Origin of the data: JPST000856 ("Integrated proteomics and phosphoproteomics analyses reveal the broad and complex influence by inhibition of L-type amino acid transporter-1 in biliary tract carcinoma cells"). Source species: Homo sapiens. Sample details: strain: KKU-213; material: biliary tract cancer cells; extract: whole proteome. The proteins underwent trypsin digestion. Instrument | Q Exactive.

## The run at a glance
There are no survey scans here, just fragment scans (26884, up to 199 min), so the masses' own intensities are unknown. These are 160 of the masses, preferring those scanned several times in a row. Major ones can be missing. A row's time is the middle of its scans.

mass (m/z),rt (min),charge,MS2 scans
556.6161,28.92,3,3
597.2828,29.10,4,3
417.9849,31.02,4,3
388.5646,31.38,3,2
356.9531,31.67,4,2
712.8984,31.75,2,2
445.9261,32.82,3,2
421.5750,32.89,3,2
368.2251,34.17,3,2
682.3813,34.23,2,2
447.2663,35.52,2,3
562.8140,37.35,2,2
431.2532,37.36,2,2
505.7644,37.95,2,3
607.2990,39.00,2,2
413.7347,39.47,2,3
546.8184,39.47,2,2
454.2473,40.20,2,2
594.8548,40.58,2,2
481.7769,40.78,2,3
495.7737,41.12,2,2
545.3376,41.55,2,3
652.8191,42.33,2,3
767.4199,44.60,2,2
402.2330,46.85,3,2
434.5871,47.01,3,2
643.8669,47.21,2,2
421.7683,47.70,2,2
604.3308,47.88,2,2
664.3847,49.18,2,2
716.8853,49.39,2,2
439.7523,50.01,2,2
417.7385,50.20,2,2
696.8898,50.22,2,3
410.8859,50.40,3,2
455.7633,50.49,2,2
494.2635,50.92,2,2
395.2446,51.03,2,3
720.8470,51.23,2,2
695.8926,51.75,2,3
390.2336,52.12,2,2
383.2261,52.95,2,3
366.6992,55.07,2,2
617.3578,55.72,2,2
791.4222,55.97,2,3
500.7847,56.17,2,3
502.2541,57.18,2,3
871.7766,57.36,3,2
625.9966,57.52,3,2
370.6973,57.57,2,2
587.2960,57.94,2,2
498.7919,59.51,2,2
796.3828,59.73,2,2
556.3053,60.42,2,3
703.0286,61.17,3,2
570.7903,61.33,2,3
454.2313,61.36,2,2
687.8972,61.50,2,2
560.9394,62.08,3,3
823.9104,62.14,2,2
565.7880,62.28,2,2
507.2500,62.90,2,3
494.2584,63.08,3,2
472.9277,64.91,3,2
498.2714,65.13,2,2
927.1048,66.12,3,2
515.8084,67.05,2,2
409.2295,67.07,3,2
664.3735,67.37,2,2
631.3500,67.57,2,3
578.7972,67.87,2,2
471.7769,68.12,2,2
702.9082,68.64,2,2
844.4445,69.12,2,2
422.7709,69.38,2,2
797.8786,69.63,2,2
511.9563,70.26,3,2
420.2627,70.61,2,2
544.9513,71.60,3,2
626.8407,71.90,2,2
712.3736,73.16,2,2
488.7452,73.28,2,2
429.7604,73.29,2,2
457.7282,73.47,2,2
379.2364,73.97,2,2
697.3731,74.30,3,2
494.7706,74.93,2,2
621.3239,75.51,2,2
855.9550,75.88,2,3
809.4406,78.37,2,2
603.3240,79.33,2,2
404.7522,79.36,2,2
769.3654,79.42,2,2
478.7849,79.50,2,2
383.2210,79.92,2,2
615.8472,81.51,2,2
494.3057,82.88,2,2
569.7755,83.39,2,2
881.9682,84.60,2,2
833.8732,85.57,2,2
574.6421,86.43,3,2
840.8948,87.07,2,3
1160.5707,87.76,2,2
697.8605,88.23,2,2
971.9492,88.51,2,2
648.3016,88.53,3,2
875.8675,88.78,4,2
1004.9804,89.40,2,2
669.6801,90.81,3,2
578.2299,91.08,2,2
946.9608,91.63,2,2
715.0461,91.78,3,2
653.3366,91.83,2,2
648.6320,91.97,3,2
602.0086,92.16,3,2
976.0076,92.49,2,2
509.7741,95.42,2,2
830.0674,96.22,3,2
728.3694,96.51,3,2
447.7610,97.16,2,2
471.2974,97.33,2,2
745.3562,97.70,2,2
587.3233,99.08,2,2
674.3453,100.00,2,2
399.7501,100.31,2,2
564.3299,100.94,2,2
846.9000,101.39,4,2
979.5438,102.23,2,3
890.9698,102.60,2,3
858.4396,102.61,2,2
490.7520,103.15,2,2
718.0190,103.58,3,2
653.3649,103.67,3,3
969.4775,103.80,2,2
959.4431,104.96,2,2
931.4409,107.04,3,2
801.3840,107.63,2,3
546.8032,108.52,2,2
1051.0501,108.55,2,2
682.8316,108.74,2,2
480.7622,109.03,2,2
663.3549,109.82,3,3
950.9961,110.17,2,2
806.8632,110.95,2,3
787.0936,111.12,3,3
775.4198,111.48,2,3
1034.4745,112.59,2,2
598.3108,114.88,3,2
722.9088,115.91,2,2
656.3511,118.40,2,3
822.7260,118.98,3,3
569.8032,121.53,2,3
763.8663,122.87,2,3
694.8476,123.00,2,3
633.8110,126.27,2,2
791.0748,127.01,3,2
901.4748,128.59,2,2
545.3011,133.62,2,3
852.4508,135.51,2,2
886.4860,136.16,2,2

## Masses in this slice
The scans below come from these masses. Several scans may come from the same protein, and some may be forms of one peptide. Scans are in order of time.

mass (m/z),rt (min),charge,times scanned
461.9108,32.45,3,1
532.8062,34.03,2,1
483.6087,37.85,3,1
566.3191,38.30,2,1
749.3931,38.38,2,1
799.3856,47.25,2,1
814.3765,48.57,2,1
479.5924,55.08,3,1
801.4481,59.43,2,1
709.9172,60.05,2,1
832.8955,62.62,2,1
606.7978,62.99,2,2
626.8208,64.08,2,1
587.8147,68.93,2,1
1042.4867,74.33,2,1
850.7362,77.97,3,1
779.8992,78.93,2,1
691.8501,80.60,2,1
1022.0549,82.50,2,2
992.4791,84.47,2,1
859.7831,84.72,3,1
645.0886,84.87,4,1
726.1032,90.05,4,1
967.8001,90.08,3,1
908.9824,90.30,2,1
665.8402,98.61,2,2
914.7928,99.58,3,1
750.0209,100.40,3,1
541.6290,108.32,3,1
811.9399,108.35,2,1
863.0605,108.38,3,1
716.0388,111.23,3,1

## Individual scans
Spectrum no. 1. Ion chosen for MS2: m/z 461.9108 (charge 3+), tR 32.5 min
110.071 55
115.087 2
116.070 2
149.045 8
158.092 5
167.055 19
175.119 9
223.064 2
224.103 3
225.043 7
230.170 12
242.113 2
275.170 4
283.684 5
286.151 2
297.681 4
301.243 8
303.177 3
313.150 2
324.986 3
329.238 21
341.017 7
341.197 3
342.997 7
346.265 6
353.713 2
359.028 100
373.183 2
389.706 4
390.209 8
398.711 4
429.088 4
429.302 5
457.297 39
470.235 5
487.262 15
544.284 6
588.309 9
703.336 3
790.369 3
Assignments:
imm(H) 110.071
y(1)-NH3 158.092
y(1) 175.119
PSG-H2O internal 224.103
cleaved tag 230.170
PSG internal 242.113
y(3)-NH3 286.151
b(3)++ 297.681
a(1) 301.243
y(3) 303.177
PSGA internal 313.150
b(1) 329.238
b(4)++ 341.197
y(4)-NH3 373.183
b(5)-H2O++ 389.706
y(4) 390.209
b(5)++ 398.711
a(2) 429.302
b(2) 457.297
y(5)-NH3 470.235
y(5) 487.262
y(6) 588.309
y(7) 703.336
y(8) 790.369
Top hit: (+229.16)-VQHSDTPSGAR (0.99)
Source protein: Anoctamin-1 (ANO1, Q5XXA6)

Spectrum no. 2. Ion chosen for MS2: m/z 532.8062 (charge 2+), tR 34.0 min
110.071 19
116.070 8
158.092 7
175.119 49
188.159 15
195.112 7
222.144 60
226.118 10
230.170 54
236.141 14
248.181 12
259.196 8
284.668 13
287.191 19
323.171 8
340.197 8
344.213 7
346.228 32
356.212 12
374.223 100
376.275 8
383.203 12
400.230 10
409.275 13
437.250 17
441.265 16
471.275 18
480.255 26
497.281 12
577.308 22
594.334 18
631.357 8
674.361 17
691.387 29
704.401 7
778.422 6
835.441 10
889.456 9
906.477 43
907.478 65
Assignments:
y(1)-NH3 158.092
y(1) 175.119
PP internal 195.112
PQ internal 226.118
cleaved tag 230.170
a(1) 259.196
b(1) 287.191
PPQ internal 323.171
a(2) 346.228
b(2)-H2O 356.212
b(2) 374.223
y(3)-NH3 383.203
y(3) 400.230
b(3) 471.275
y(4)-NH3 480.255
y(4) 497.281
y(5)-NH3 577.308
y(5) 594.334
y(6)-NH3 674.361
y(6) 691.387
y(7) 778.422
Top hit: (+229.16)-GSPPPPQR (0.99)
Source protein: Leucine-zipper-like transcriptional regulator 1 (LZTR1, Q8N653)

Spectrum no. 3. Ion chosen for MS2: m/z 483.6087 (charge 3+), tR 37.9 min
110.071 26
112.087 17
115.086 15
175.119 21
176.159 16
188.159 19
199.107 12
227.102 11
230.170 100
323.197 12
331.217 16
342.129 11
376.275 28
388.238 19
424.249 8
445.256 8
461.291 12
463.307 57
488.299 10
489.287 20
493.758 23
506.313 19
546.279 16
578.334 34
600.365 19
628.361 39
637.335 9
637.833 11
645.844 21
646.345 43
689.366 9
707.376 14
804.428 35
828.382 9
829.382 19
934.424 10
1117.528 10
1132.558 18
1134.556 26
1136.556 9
Assignments:
imm(R-NH3) 112.087
cleaved tag 230.170
b(4)++ 323.197
b(1) 331.217
PED internal 342.129
y(1) 376.275
b(2) 388.238
a(3) 461.291
y(2) 463.307
b(3) 489.287
b(7)++ 493.758
y(3) 578.334
b(4)-NH3 628.361
y(4)-H2O 689.366
y(4) 707.376
y(5) 804.428
Top hit: (+229.16)-TGTRPEDSK(+229.16) (0.99)
Source protein: Nucleoporin p58/p45 (NUP58, Q9BVL2)

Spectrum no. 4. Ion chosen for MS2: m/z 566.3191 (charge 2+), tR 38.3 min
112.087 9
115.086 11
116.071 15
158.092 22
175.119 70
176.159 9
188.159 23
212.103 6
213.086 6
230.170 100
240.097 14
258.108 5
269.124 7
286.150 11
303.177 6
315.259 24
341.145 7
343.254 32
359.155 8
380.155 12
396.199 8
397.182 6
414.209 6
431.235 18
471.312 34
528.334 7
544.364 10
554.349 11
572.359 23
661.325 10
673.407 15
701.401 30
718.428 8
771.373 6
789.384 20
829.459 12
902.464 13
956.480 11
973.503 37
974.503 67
Assignments:
imm(R-NH3) 112.087
y(1)-NH3 158.092
y(1) 175.119
cleaved tag 230.170
EQ-H2O internal 240.097
EQ internal 258.108
y(2)-NH3 286.150
y(2) 303.177
a(1) 315.259
QTE-H2O internal 341.145
b(1) 343.254
QTE internal 359.155
y(3)-NH3 414.209
y(3) 431.235
b(2) 471.312
a(3) 544.364
b(3)-H2O 554.349
b(3) 572.359
y(5) 661.325
a(4) 673.407
b(4) 701.401
y(6)-H2O 771.373
y(6) 789.384
b(5) 829.459
Top hit: (+229.16)-IQTEQQR (0.99)
Source protein: Actin filament-associated protein 1-like 2 (AFAP1L2, Q8N4X5)

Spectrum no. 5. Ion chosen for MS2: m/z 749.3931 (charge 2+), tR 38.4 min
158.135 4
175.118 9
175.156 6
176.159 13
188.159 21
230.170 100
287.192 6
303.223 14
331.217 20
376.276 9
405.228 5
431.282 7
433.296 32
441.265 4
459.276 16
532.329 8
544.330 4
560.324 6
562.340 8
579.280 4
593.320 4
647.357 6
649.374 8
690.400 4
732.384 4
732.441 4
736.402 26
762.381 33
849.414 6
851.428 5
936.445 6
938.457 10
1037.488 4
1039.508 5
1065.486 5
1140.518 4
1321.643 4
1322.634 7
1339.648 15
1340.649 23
Assignments:
cleaved tag 230.170
a(1) 303.223
b(1) 331.217
y(1) 376.276
a(2) 431.282
y(2) 433.296
b(2)-H2O 441.265
b(2) 459.276
a(3) 532.329
y(3)-H2O 544.330
b(3) 560.324
y(3) 562.340
b(4) 647.357
y(4) 649.374
y(5) 736.402
b(5) 762.381
b(6) 849.414
y(6) 851.428
b(7) 936.445
y(7) 938.457
a(8) 1037.488
y(8) 1039.508
b(8) 1065.486
Top hit: (+229.16)-TQTSDSSEGK(+229.16) (0.99)
Source protein: Biorientation of chromosomes in cell division protein 1-like 1 (BOD1L1, Q8NFC6)

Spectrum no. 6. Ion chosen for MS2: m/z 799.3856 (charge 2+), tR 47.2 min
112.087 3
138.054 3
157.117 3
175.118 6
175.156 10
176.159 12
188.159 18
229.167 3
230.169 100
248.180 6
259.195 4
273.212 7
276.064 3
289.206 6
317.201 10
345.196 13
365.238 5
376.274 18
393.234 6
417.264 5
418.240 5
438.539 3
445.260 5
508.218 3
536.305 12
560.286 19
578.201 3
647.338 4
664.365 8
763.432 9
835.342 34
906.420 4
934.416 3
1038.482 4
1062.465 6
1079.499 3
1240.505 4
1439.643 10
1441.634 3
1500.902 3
Assignments:
cleaved tag 230.169
a(1) 289.206
b(1) 317.201
y(1) 376.274
a(2) 417.264
b(2) 445.260
y(2) 536.305
b(3) 560.286
y(3)-NH3 647.338
y(3) 664.365
y(4) 763.432
b(5) 835.342
a(6) 906.420
b(6) 934.416
y(6) 1038.482
b(7) 1062.465
Top hit: (+229.16)-SQDC(+57.02)DVQC(+57.02)K(+229.16) (0.99)
Source protein: ATPase family AAA domain-containing protein 5 (ATAD5, Q96QE3)

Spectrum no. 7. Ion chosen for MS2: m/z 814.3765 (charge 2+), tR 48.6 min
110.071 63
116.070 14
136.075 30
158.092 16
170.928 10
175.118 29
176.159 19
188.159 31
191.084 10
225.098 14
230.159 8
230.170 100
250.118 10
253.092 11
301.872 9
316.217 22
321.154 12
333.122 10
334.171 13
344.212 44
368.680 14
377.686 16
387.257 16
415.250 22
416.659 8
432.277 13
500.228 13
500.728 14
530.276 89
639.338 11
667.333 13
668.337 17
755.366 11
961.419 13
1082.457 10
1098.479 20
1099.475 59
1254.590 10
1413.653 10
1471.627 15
Assignments:
imm(H) 110.071
imm(Y) 136.075
y(1)-NH3 158.092
y(1) 175.118
HS internal 225.098
cleaved tag 230.170
DH internal 253.092
a(1) 316.217
y(2)-NH3 321.154
SMN internal 333.122
b(1) 344.212
b(5)-H2O++ 368.680
b(5)++ 377.686
a(2) 387.257
b(2) 415.250
b(7)++ 500.228
b(7)++ isotope 500.728
b(3) 530.276
a(4) 639.338
b(4) 667.333
y(7) 961.419
y(8) 1098.479
Top hit: (+229.16)-NADHSMNYQYR (0.99)
Source protein: Interleukin enhancer-binding factor 3 (ILF3, Q12906)

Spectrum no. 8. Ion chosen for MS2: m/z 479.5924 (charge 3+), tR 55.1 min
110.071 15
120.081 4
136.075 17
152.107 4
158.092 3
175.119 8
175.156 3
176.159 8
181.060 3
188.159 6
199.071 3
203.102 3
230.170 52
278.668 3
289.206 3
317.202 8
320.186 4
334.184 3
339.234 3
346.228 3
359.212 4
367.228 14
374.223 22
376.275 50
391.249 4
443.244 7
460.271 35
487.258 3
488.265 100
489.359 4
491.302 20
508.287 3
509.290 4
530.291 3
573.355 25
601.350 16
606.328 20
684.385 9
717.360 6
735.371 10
Assignments:
cleaved tag 230.170
a(1) 289.206
b(1) 317.202
a(2) 346.228
b(2) 374.223
y(1) 376.275
a(3) 460.271
b(3) 488.265
y(2) 491.302
a(4) 573.355
b(4) 601.350
y(3) 606.328
b(5)-H2O 684.385
y(4)-H2O 717.360
y(4) 735.371
Top hit: (+229.16)-SGNLTEDDK(+229.16) (0.99)
Source protein: Plastin-3 (PLS3, P13797)

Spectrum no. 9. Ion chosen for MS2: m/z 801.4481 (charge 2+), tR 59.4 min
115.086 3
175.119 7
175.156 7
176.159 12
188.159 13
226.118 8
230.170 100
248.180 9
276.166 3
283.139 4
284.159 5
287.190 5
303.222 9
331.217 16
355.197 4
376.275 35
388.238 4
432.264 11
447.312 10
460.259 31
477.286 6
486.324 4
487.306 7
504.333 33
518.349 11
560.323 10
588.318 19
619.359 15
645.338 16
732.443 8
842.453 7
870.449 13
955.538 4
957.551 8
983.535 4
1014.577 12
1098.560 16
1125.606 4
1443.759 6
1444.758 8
Assignments:
PQ internal 226.118
cleaved tag 230.170
QGP internal 283.139
a(1) 303.222
b(1) 331.217
y(1) 376.275
a(2) 432.264
b(2) 460.259
y(2)-H2O 486.324
y(2)-NH3 487.306
y(2) 504.333
a(3) 560.323
b(3) 588.318
y(3) 619.359
b(4) 645.338
y(4) 732.443
a(6) 842.453
b(6) 870.449
a(7) 955.538
y(6) 957.551
b(7) 983.535
y(7) 1014.577
b(8) 1098.560
y(8)-NH3 1125.606
Top hit: (+229.16)-TEQGPQIDQK(+229.16) (0.99)
Source protein: Retinaldehyde dehydrogenase 3 (ALDH1A3, P47895)

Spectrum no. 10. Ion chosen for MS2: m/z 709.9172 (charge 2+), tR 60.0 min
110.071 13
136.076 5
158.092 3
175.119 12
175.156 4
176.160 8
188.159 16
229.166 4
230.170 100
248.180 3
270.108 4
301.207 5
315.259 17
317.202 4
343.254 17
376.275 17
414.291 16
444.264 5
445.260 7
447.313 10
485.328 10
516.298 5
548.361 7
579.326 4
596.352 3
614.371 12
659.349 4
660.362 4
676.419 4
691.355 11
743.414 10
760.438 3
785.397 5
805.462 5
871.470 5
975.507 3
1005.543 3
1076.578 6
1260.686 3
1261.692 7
Assignments:
cleaved tag 230.170
a(1) 315.259
b(1) 343.254
y(1) 376.275
b(2) 414.291
y(2) 447.313
b(3) 485.328
y(3) 548.361
b(4) 614.371
y(4) 676.419
b(5) 743.414
y(5) 805.462
b(6) 871.470
y(7) 1005.543
y(8) 1076.578
Top hit: (+229.16)-IAAEEQTAK(+229.16) (0.99)
Source protein: PRKR-interacting protein 1 (PRKRIP1, Q9H875)

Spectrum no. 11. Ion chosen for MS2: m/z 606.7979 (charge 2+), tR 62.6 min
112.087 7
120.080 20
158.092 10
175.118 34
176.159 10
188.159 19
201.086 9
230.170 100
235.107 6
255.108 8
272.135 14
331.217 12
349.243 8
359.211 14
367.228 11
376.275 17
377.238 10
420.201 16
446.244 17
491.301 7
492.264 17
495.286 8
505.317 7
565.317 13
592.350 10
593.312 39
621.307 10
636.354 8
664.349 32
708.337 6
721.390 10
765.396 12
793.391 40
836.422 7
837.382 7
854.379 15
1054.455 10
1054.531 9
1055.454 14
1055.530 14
Assignments:
imm(R-NH3) 112.087
imm(F) 120.080
y(1)-NH3 158.092
y(1) 175.118
AE internal 201.086
cleaved tag 230.170
SF internal 235.107
y(2)-NH3 272.135
a(1) 331.217
b(1) 359.211
y(3) 420.201
b(2) 446.244
a(3) 565.317
b(3) 593.312
a(4) 636.354
b(4) 664.349
a(5) 765.396
b(5) 793.391
y(7) 854.379
Top hit: (+229.16)-ESFAEMNR (0.99)
Source protein: Cytochrome c oxidase subunit 4 isoform 1, mitochondrial (COX4I1, P13073)

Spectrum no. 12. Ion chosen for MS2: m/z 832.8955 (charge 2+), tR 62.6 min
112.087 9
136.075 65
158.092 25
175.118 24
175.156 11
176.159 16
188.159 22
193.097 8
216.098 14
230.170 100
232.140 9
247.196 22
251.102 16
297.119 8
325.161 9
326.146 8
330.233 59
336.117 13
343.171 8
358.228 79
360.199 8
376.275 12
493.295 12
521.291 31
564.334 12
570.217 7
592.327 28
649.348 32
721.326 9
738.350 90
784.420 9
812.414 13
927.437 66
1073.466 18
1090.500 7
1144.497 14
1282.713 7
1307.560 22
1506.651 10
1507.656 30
Assignments:
imm(R-NH3) 112.087
imm(Y) 136.075
y(1)-NH3 158.092
y(1) 175.118
SQ internal 216.098
cleaved tag 230.170
y(2) 232.140
YS internal 251.102
a(1) 330.233
GYD internal 336.117
y(3)-NH3 343.171
b(1) 358.228
y(3) 360.199
a(2) 493.295
b(2) 521.291
a(3) 564.334
b(3) 592.327
b(4) 649.348
y(6)-NH3 721.326
y(6) 738.350
a(5) 784.420
b(5) 812.414
b(6) 927.437
y(9) 1073.466
b(7) 1090.500
y(10) 1144.497
y(11) 1307.560
Top hit: (+229.16)-QYAGYDYSQQGR (0.99)
Source protein: Protein YIPF5 (YIPF5, Q969M3)

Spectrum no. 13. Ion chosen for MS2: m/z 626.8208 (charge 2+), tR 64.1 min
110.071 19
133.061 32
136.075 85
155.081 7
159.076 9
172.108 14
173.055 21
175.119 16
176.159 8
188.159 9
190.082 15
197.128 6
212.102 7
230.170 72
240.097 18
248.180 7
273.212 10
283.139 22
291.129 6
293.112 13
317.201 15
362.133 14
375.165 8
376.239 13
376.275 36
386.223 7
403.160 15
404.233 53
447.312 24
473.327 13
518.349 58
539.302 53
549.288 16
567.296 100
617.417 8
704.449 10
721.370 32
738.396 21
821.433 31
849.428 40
Assignments: none
Top hit: unknown

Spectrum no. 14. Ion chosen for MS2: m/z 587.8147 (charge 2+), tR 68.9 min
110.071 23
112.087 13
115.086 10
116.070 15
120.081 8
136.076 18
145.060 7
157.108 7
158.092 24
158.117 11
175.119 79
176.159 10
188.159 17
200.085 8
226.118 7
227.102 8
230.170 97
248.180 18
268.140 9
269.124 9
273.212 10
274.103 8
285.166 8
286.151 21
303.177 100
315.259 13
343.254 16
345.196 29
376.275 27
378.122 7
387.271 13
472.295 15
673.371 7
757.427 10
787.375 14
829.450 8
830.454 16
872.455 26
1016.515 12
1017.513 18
Assignments:
imm(R-NH3) 112.087
y(1)-H2O 157.108
y(1)-NH3 158.092
y(1) 175.119
cleaved tag 230.170
y(2)-H2O 285.166
y(2)-NH3 286.151
y(2) 303.177
a(1) 315.259
b(1) 343.254
b(2) 472.295
b(5) 757.427
b(6) 872.455
Top hit: (+229.16)-LEDLGDQR (0.99)
Source protein: Inositol 1,4,5-trisphosphate-gated calcium channel ITPR2 (ITPR2, Q14571)

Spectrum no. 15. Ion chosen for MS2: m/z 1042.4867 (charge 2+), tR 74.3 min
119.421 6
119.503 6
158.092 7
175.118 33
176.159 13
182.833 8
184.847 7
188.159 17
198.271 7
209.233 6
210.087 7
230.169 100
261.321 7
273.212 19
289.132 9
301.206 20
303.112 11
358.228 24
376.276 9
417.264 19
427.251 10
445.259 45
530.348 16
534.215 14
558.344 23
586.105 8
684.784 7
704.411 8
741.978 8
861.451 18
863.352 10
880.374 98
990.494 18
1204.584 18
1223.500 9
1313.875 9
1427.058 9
Assignments:
y(1)-NH3 158.092
y(1) 175.118
cleaved tag 230.169
a(1) 273.212
y(2)-NH3 289.132
b(1) 301.206
GNM internal 303.112
b(2) 358.228
a(3) 417.264
b(3)-H2O 427.251
b(3) 445.259
a(4) 530.348
y(4)-NH3 534.215
b(4) 558.344
b(7) 861.451
y(8)-NH3 863.352
y(8) 880.374
b(8) 990.494
b(10) 1204.584
y(11) 1223.500
Top hit: (+229.16)-AGSISSEEVDGSQGNMMR (0.90)
Source protein: Biorientation of chromosomes in cell division protein 1-like 1 (BOD1L1, Q8NFC6)

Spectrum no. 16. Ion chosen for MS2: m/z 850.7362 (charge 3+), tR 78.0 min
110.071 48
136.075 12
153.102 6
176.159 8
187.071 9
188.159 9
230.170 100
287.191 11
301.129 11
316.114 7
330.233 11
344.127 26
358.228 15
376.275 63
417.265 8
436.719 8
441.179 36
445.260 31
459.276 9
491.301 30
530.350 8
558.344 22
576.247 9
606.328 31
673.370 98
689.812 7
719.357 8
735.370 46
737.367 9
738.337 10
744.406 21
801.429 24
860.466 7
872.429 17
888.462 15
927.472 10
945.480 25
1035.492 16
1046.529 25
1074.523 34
Assignments:
imm(H) 110.071
imm(Y) 136.075
DA internal 187.071
cleaved tag 230.170
b(1) 287.191
YH internal 301.129
a(2) 330.233
PMD internal 344.127
b(2) 358.228
y(1) 376.275
a(3) 417.265
y(5)++ 436.719
PPMD internal 441.179
b(3) 445.260
y(2) 491.301
a(4) 530.350
b(4) 558.344
y(3) 606.328
b(5) 673.370
y(9)++ 689.812
y(4) 735.370
y(10)++ 738.337
b(6) 744.406
b(7) 801.429
a(8) 860.466
y(5) 872.429
b(8) 888.462
b(9)-H2O 927.472
b(9) 945.480
y(6) 1035.492
a(10) 1046.529
b(10) 1074.523
Top hit: (+229.16)-GASLDAGSGEPPMDYHEDDK(+229.16) with an M+1 precursor (0.99)
Source protein: Anoctamin-1 (ANO1, Q5XXA6)

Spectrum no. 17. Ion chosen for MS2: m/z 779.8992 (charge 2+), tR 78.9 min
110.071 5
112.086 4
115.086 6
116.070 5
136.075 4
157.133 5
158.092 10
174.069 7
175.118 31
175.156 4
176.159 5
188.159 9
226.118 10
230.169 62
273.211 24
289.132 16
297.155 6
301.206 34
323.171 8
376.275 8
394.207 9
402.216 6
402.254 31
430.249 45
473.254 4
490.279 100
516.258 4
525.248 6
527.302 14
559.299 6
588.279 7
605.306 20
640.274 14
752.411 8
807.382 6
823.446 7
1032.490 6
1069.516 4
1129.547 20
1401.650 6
Assignments:
imm(R-NH3) 112.086
y(1)-NH3 158.092
y(1) 175.118
PQ internal 226.118
cleaved tag 230.169
a(1) 273.211
y(2)-NH3 289.132
PQA internal 297.155
b(1) 301.206
PPQ internal 323.171
PPQA internal 394.207
y(3)-NH3 402.216
a(2) 402.254
b(2) 430.249
y(4)-NH3 473.254
y(4) 490.279
PPQAM internal 525.248
b(3) 527.302
y(5)-NH3 588.279
y(5) 605.306
PPQAMN(+0.98) internal 640.274
b(5) 752.411
y(7) 807.382
b(6) 823.446
y(9) 1032.490
b(8) 1069.516
y(10) 1129.547
Top hit: (+229.16)-AEPPQAMN(+0.98)ALMR (0.99)
Source protein: Interleukin enhancer-binding factor 3 (ILF3, Q12906)

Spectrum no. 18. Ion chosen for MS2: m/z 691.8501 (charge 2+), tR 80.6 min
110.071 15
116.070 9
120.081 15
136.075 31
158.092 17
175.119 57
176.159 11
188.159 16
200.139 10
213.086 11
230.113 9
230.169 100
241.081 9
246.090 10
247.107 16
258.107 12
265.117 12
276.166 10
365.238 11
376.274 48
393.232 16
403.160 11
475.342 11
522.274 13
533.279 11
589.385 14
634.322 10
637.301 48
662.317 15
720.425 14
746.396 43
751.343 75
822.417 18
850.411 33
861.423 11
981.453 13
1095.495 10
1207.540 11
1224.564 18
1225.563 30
Assignments:
imm(Y) 136.075
y(1)-NH3 158.092
y(1) 175.119
cleaved tag 230.169
MN internal 246.090
a(1) 365.238
b(1) 393.232
b(2) 522.274
b(3) 637.301
y(6) 746.396
b(4) 751.343
a(5) 822.417
b(5) 850.411
y(7) 861.423
b(6) 981.453
b(7) 1095.495
Top hit: (+229.16)-YEN(+0.98)NVMNIR (0.99)
Source protein: Protein phosphatase 3 catalytic subunit alpha (PPP3CA, Q08209) (or a close relative)

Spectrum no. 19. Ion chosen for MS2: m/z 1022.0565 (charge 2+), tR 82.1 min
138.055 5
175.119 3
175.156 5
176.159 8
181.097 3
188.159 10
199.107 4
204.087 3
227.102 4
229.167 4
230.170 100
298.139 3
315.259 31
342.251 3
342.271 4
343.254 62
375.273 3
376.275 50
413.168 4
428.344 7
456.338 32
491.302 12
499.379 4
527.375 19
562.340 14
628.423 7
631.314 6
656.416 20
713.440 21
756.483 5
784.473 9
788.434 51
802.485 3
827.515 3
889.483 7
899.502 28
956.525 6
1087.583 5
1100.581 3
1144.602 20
Assignments:
PT-H2O internal 181.097
PT internal 199.107
PE internal 227.102
cleaved tag 230.170
PEA internal 298.139
a(1) 315.259
b(1) 343.254
y(1) 376.275
PEAD internal 413.168
a(2) 428.344
b(2) 456.338
y(2) 491.302
a(3) 499.379
b(3) 527.375
y(3) 562.340
a(4) 628.423
b(4) 656.416
b(5) 713.440
a(6) 756.483
b(6) 784.473
y(5) 788.434
y(6) 889.483
b(7) 899.502
b(8) 956.525
y(8) 1087.583
y(9) 1144.602
Top hit: (+229.16)-IIAEGAN(+0.98)GPTTPEADK(+229.16) (0.99)
Source protein: Glutamate dehydrogenase 1, mitochondrial (GLUD1, P00367) (or a close relative)

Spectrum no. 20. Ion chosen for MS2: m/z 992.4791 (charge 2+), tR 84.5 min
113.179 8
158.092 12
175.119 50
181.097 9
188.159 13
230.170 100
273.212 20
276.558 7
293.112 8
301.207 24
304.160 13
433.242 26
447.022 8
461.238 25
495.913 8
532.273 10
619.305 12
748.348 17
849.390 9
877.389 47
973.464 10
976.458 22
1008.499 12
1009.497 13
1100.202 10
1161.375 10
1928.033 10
Assignments:
y(1)-NH3 158.092
y(1) 175.119
cleaved tag 230.170
a(1) 273.212
YE internal 293.112
b(1) 301.207
y(2) 304.160
a(2) 433.242
b(2) 461.238
b(3) 532.273
b(4) 619.305
b(5) 748.348
a(6) 849.390
b(6) 877.389
b(7) 976.458
y(8) 1008.499
y(8) isotope 1009.497
Top hit: (+229.16)-AC(+57.02)ASEEVPTLTYEER (0.99)
Source protein: Leucine-zipper-like transcriptional regulator 1 (LZTR1, Q8N653)

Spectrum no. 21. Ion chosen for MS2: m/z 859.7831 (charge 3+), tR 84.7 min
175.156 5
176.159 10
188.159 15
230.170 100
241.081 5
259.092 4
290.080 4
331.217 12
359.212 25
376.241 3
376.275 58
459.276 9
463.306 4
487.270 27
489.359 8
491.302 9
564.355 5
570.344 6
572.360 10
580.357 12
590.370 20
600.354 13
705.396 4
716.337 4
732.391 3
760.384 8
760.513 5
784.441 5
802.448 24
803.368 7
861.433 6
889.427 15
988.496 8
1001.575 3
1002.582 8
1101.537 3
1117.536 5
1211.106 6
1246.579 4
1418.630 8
Assignments:
cleaved tag 230.170
EE-H2O internal 241.081
EE internal 259.092
C(+57.02)E internal 290.080
a(1) 331.217
b(1) 359.212
y(1) 376.275
a(2) 459.276
b(2) 487.270
y(2) 491.302
DK(+229.16)P internal 570.344
a(3) 572.360
y(6)++ 580.357
y(3) 590.370
b(3) 600.354
y(4) 705.396
a(4) 732.391
b(4) 760.384
y(5)-H2O 784.441
y(5) 802.448
a(5) 861.433
b(5) 889.427
b(6) 988.496
b(15)++ 1101.537
b(7) 1117.536
b(8) 1246.579
b(10) 1418.630
Top hit: (+229.16)-EQIC(+57.02)EVEEGDK(+229.16)PDVDK(+229.16) (0.99)
Source protein: Retinaldehyde dehydrogenase 3 (ALDH1A3, P47895)

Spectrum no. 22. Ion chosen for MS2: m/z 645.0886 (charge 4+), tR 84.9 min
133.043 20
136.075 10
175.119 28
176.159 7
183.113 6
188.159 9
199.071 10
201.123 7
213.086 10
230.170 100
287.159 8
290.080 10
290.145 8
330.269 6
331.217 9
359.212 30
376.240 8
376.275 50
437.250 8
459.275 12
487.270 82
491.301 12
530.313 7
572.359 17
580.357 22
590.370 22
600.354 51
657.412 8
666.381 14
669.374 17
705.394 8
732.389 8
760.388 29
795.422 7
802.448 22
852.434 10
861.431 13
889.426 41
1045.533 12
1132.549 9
The same neutral mass as scan 21, in a different charge state and at about the same time. Recurring here: scan 21's b(4), b(5), y(1), y(2), y(3), y(4), y(5) and y(6)++.
Assignments:
imm(C(cam)) 133.043
PD internal 213.086
cleaved tag 230.170
C(+57.02)E internal 290.080
a(1) 331.217
b(1) 359.212
y(1) 376.275
a(2) 459.275
b(2) 487.270
y(2) 491.301
GDK(+229.16) internal 530.313
a(3) 572.359
y(6)++ 580.357
y(3) 590.370
b(3) 600.354
y(8)++ 666.381
y(4) 705.394
a(4) 732.389
b(4) 760.388
y(10)++ 795.422
y(5) 802.448
a(5) 861.431
b(5) 889.426
Top hit: (+229.16)-EQIC(+57.02)EVEEGDK(+229.16)PDVDK(+229.16) (0.99)
Source protein: Retinaldehyde dehydrogenase 3 (ALDH1A3, P47895)

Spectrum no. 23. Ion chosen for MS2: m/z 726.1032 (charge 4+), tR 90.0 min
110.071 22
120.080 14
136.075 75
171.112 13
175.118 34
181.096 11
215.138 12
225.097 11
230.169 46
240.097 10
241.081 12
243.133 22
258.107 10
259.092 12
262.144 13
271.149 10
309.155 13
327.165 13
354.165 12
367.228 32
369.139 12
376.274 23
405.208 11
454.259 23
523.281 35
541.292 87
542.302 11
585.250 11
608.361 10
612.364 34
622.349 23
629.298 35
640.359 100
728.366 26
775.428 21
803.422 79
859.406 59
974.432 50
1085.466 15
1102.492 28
Assignments:
imm(H) 110.071
imm(Y) 136.075
AV internal 171.112
y(1) 175.118
EL-CO internal 215.138
SH internal 225.097
cleaved tag 230.169
QE-H2O internal 240.097
EE-H2O internal 241.081
EL internal 243.133
QE internal 258.107
EE internal 259.092
b(3)-H2O++ 262.144
b(3)++ 271.149
PTQ-H2O internal 309.155
PTQ internal 327.165
b(1) 367.228
y(3) 405.208
b(2) 454.259
b(3)-H2O 523.281
b(3) 541.292
PTQEE internal 585.250
a(4) 612.364
b(4)-H2O 622.349
y(5) 629.298
b(4) 640.359
y(6) 728.366
a(5) 775.428
b(5) 803.422
y(7) 859.406
y(8) 974.432
y(9)-NH3 1085.466
y(9) 1102.492
Top hit: (+229.16)-HSSVYPTQEELEAVQN(+0.98)MVSHTER (0.99)
Source protein: Interleukin enhancer-binding factor 3 (ILF3, Q12906)

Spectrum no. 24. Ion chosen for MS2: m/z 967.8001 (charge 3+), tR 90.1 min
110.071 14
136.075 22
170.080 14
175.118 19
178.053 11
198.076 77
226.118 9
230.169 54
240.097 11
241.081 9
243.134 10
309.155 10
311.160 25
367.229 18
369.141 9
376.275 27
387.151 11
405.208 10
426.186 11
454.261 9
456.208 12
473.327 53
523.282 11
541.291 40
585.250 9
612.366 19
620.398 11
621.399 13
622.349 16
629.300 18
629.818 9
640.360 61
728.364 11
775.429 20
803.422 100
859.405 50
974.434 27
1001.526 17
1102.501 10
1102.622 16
The same neutral mass as scan 23, at another charge and at about the same time. Shared peaks include scan 23's b(5), y(1), y(3), y(5), y(6), y(7), y(8) and y(9).
Assignments:
imm(H) 110.071
imm(Y) 136.075
y(1) 175.118
cleaved tag 230.169
EL internal 243.134
b(1) 367.229
QEE-H2O internal 369.141
QEE internal 387.151
y(3) 405.208
b(2) 454.261
PTQE internal 456.208
b(3)-H2O 523.282
b(3) 541.291
PTQEE internal 585.250
a(4) 612.366
b(4)-H2O 622.349
y(5) 629.300
b(9)++ 629.818
b(4) 640.360
y(6) 728.364
a(5) 775.429
b(5) 803.422
y(7) 859.405
y(8) 974.434
b(7) 1001.526
y(9) 1102.501
Top hit: (+229.16)-HSSVYPTQEELEAVQN(+0.98)MVSHTER (0.99)
Source protein: Interleukin enhancer-binding factor 3 (ILF3, Q12906)

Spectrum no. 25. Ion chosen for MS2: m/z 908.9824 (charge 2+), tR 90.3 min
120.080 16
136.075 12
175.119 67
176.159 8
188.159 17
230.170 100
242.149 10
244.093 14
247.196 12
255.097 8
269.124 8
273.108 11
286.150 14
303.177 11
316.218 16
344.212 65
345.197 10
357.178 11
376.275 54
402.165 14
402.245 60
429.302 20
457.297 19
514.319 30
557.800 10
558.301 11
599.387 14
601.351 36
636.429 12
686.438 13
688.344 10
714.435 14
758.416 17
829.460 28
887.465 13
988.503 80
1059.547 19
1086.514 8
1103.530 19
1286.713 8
Assignments:
y(1) 175.119
cleaved tag 230.170
LQ internal 242.149
QD internal 244.093
y(2)-NH3 286.150
y(2) 303.177
a(1) 316.218
b(1) 344.212
LQD internal 357.178
y(3) 402.245
a(2) 429.302
b(2) 457.297
b(3) 514.319
b(4) 601.351
a(5) 686.438
b(5) 714.435
y(6) 758.416
b(6) 829.460
y(7) 887.465
y(8) 988.503
b(8) 1059.547
y(9)-NH3 1086.514
y(9) 1103.530
Top hit: (+229.16)-NLGSIN(+0.98)TELQDVQR (0.99)
Source protein: Vesicle-trafficking protein SEC22b (SEC22B, O75396)

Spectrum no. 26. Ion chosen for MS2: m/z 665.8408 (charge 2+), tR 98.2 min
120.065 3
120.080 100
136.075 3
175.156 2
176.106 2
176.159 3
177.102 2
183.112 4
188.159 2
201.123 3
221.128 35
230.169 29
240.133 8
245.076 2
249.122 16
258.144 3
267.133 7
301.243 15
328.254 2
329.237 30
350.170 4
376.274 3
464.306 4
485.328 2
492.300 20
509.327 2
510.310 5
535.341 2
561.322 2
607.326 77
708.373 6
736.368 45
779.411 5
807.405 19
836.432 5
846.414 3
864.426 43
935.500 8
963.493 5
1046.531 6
Assignments:
y(1) 120.065
imm(F) 120.080
imm(Y) 136.075
VT-H2O internal 183.112
VT internal 201.123
cleaved tag 230.169
GVT-H2O internal 240.133
N(+0.98)E internal 245.076
y(2)-H2O 249.122
GVT internal 258.144
y(2) 267.133
a(1) 301.243
b(1) 329.237
y(3)-H2O 350.170
a(2) 464.306
b(2) 492.300
b(3) 607.326
a(4) 708.373
b(4) 736.368
a(5) 779.411
b(5) 807.405
a(6) 836.432
b(6)-H2O 846.414
b(6) 864.426
a(7) 935.500
b(7) 963.493
b(8)-H2O 1046.531
Top hit: (+229.16)-VYN(+0.98)EAGVTFT (0.99)
Source protein: Glutamate dehydrogenase 1, mitochondrial (GLUD1, P00367)

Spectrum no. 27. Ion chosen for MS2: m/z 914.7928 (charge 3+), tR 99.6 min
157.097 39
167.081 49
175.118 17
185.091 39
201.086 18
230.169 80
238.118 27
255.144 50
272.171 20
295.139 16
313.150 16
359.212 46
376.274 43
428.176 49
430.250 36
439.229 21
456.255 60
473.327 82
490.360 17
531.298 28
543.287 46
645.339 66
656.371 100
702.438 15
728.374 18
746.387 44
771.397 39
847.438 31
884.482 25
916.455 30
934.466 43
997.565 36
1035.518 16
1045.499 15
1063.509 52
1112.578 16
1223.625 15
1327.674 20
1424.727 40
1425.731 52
Assignments:
PS-CO internal 157.097
PS-H2O internal 167.081
y(1) 175.118
PS internal 185.091
cleaved tag 230.169
y(2)-NH3 255.144
y(2) 272.171
PSQ-H2O internal 295.139
PSQ internal 313.150
b(1) 359.212
PSQD internal 428.176
b(2) 430.250
y(4)-NH3 439.229
y(4) 456.255
b(3) 531.298
y(5) 543.287
b(4) 645.339
y(6) 656.371
b(5)-H2O 728.374
b(5) 746.387
y(7) 771.397
b(6) 847.438
y(8) 884.482
b(7)-H2O 916.455
b(7) 934.466
y(9) 997.565
a(8) 1035.518
b(8)-H2O 1045.499
b(8) 1063.509
y(11)-NH3 1223.625
y(12) 1327.674
y(13) 1424.727
y(13) isotope 1425.731
Top hit: (+229.16)-EATNTTSEPSAPSQDLLDLSPSPR (0.99)
Source protein: TOM1-like protein 1 (TOM1L1, O75674)

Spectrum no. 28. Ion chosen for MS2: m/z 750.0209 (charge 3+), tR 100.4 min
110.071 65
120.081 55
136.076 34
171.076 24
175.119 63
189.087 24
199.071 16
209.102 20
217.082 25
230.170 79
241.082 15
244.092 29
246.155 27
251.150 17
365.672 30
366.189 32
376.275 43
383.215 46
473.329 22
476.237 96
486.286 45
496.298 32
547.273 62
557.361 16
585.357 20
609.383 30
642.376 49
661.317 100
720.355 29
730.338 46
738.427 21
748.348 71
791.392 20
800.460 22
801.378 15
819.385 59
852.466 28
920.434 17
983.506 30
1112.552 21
Assignments:
imm(H) 110.071
TS-H2O internal 171.076
y(1) 175.119
TS internal 189.087
SE-H2O internal 199.071
HA internal 209.102
SE internal 217.082
cleaved tag 230.170
NE internal 244.092
y(2) 246.155
IH internal 251.150
y(3)-NH3 366.189
y(3) 383.215
b(2) 476.237
y(4) 496.298
b(3) 547.273
y(5) 609.383
b(4) 661.317
a(5) 720.355
b(5)-H2O 730.338
y(6) 738.427
b(5) 748.348
a(6) 791.392
b(6)-H2O 801.378
b(6) 819.385
y(7) 852.466
b(7) 920.434
y(8) 983.506
y(9) 1112.552
Top hit: (+229.16)-MDANSATSEEMNEIIHAR (0.99)
Source protein: Origin recognition complex subunit 3 (ORC3, Q9UBD5)

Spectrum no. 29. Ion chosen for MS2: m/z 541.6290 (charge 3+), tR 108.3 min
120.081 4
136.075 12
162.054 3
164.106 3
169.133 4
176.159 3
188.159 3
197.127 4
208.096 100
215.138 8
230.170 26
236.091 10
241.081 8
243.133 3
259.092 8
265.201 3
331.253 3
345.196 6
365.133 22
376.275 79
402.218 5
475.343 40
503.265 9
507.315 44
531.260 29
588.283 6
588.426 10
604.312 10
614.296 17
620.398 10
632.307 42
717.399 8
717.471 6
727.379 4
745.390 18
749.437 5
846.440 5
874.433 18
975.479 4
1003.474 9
Assignments:
TL-H2O internal 197.127
TL internal 215.138
cleaved tag 230.170
EE-H2O internal 241.081
LE internal 243.133
EE internal 259.092
b(1) 345.196
y(1) 376.275
b(2) 402.218
a(3) 503.265
y(2) 507.315
b(3) 531.260
a(4) 604.312
b(4)-H2O 614.296
y(3) 620.398
b(4) 632.307
a(5) 717.399
b(5)-H2O 727.379
b(5) 745.390
y(4) 749.437
a(6) 846.440
b(6) 874.433
a(7) 975.479
b(7) 1003.474
Top hit: (+229.16)-DGETLEELMK(+229.16) (0.99)
Source protein: Plastin-3 (PLS3, P13797)

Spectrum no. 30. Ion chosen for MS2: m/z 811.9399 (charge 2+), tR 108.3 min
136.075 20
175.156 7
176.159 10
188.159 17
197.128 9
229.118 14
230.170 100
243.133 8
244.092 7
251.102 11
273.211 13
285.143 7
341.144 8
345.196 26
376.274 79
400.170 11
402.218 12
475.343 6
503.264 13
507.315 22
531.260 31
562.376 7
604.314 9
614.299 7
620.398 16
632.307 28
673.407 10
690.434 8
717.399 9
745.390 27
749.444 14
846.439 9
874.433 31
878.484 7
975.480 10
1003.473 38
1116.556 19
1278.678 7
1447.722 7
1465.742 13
Same neutral mass as scan 29, in a different charge state and at about the same time. Shared peaks include scan 29's b(4), b(5), b(6), b(7), y(1), y(2), y(3) and y(4).
Assignments:
cleaved tag 230.170
LE internal 243.133
b(1) 345.196
y(1) 376.274
b(2) 402.218
a(3) 503.264
y(2) 507.315
b(3) 531.260
a(4) 604.314
b(4)-H2O 614.299
y(3) 620.398
b(4) 632.307
a(5) 717.399
b(5) 745.390
y(4) 749.444
a(6) 846.439
b(6) 874.433
y(5) 878.484
a(7) 975.480
b(7) 1003.473
b(8) 1116.556
y(9) 1278.678
Top hit: (+229.16)-DGETLEELMK(+229.16) (0.99)
Source protein: Plastin-3 (PLS3, P13797)

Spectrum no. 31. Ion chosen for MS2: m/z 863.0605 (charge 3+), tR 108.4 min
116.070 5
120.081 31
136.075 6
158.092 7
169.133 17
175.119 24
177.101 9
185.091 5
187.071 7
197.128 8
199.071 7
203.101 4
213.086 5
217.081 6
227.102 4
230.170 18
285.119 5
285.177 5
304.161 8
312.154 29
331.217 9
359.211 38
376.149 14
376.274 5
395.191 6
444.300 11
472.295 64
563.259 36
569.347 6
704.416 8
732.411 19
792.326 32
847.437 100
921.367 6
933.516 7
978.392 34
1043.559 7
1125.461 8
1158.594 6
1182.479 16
Assignments:
imm(F) 120.081
imm(Y) 136.075
y(1)-NH3 158.092
y(1) 175.119
EG internal 187.071
DT-H2O internal 199.071
DT internal 217.081
cleaved tag 230.170
y(2) 304.161
a(1) 331.217
b(1) 359.211
PYD internal 376.149
a(2) 444.300
b(2) 472.295
y(4) 563.259
b(3) 569.347
a(4) 704.416
b(4) 732.411
y(7) 792.326
b(5) 847.437
y(8) 921.367
y(9) 978.392
y(10) 1125.461
y(11) 1182.479
Top hit: (+229.16)-ELPYDP(+15.99)VDTEGFGEGGDMQER with an M+1 precursor (0.90)
Source protein: Nitric oxide-associated protein 1 (NOA1, Q8NC60)

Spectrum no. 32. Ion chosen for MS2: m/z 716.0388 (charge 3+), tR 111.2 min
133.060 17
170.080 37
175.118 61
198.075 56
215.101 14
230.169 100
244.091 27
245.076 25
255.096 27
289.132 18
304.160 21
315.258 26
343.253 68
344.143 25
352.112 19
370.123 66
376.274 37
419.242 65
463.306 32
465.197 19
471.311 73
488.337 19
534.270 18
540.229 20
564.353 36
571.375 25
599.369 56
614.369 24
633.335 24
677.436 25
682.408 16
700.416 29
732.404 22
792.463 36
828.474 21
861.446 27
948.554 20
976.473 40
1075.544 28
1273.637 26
Assignments:
y(1) 175.118
VD internal 215.101
cleaved tag 230.169
QN(+0.98) internal 244.091
DE internal 245.076
y(2)-NH3 289.132
a(1) 315.258
b(1) 343.253
VDE internal 344.143
y(3) 419.242
b(2) 471.311
y(4) 534.270
a(3) 571.375
b(3) 599.369
y(5) 633.335
b(4)-H2O 682.408
b(4) 700.416
y(6) 732.404
b(5) 828.474
y(7) 861.446
y(8) 976.473
y(9) 1075.544
Top hit: (+229.16)-LQQTQN(+0.98)QVDEVVDIMR (0.80); (+229.16)-LQQTQNQ(+0.98)VDEVVDIMR (0.15)
Source protein: Vesicle-associated membrane protein 3 (VAMP3, Q15836)

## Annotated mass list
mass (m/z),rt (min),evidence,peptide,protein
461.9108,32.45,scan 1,(+229.16)-VQHSDTPSGAR,ANO1
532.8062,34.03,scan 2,(+229.16)-GSPPPPQR,LZTR1
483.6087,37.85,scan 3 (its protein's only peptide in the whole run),(+229.16)-TGTRPEDSK(+229.16),NUP58 (rests on one peptide)
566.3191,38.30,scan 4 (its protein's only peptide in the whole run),(+229.16)-IQTEQQR,AFAP1L2 (rests on one peptide)
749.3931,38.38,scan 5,(+229.16)-TQTSDSSEGK(+229.16),BOD1L1
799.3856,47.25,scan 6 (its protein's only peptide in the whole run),(+229.16)-SQDC(+57.02)DVQC(+57.02)K(+229.16),ATAD5 (rests on one peptide)
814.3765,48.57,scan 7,(+229.16)-NADHSMNYQYR,ILF3
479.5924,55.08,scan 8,(+229.16)-SGNLTEDDK(+229.16),PLS3
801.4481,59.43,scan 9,(+229.16)-TEQGPQIDQK(+229.16),ALDH1A3
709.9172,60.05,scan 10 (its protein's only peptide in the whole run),(+229.16)-IAAEEQTAK(+229.16),PRKRIP1 (rests on one peptide)
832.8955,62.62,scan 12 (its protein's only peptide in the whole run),(+229.16)-QYAGYDYSQQGR,YIPF5 (rests on one peptide)
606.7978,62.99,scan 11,(+229.16)-ESFAEMNR,COX4I1
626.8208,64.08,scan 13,unknown,-
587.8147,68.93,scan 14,(+229.16)-LEDLGDQR,ITPR2
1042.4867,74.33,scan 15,(+229.16)-AGSISSEEVDGSQGNMMR,BOD1L1
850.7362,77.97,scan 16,(+229.16)-GASLDAGSGEPPMDYHEDDK(+229.16) with an M+1 precursor,ANO1
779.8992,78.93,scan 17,(+229.16)-AEPPQAMN(+0.98)ALMR,ILF3
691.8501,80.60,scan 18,(+229.16)-YEN(+0.98)NVMNIR,PPP3CA (or a close relative)
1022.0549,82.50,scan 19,(+229.16)-IIAEGAN(+0.98)GPTTPEADK(+229.16),GLUD1 (or a close relative)
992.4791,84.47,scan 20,(+229.16)-AC(+57.02)ASEEVPTLTYEER,LZTR1
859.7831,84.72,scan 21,(+229.16)-EQIC(+57.02)EVEEGDK(+229.16)PDVDK(+229.16),ALDH1A3
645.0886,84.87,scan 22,(+229.16)-EQIC(+57.02)EVEEGDK(+229.16)PDVDK(+229.16),ALDH1A3
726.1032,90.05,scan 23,(+229.16)-HSSVYPTQEELEAVQN(+0.98)MVSHTER,ILF3
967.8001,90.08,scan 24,(+229.16)-HSSVYPTQEELEAVQN(+0.98)MVSHTER,ILF3
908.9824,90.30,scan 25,(+229.16)-NLGSIN(+0.98)TELQDVQR,SEC22B
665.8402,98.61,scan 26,(+229.16)-VYN(+0.98)EAGVTFT,GLUD1
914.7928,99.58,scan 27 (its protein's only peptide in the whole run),(+229.16)-EATNTTSEPSAPSQDLLDLSPSPR,TOM1L1 (rests on one peptide)
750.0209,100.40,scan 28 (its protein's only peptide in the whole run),(+229.16)-MDANSATSEEMNEIIHAR,ORC3 (rests on one peptide)
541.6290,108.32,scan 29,(+229.16)-DGETLEELMK(+229.16),PLS3
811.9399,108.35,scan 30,(+229.16)-DGETLEELMK(+229.16),PLS3
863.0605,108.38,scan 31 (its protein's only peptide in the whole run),(+229.16)-ELPYDP(+15.99)VDTEGFGEGGDMQER with an M+1 precursor,NOA1 (rests on one peptide)
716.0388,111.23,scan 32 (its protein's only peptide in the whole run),(+229.16)-LQQTQN(+0.98)QVDEVVDIMR (site uncertain),VAMP3 (rests on one peptide)

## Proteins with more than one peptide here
- Scans 1 and 16: 2 peptides of Anoctamin-1 (ANO1, Q5XXA6). These scans cover residues 83-93 and 105-124 of its 986 residues.
- Scans 2 and 20: 2 peptides of Leucine-zipper-like transcriptional regulator 1 (LZTR1, Q8N653). These scans cover residues 276-283 and 341-355 of its 840 residues.
- Scans 5 and 15: 2 peptides of Biorientation of chromosomes in cell division protein 1-like 1 (BOD1L1, Q8NFC6). These scans cover residues 453-462 and 1699-1716 of its 3051 residues.
- Scans 7, 17, 23 and 24: 3 peptides of Interleukin enhancer-binding factor 3 (ILF3, Q12906). These scans cover residues 18-40, 397-408 and 884-894 of its 894 residues.
- Scans 8, 29 and 30: 2 peptides of Plastin-3 (PLS3, P13797). These scans cover residues 257-266 and 574-582 of its 630 residues.
- Scans 9, 21 and 22: 2 peptides of Retinaldehyde dehydrogenase 3 (ALDH1A3, P47895). These scans cover residues 58-73 and 351-360 of its 512 residues.
- Scans 19 and 26: 2 peptides of Glutamate dehydrogenase 1, mitochondrial (GLUD1, P00367). These scans cover residues 400-415 and 549-558 of its 558 residues. 1 of the peptides could also come from a close relative.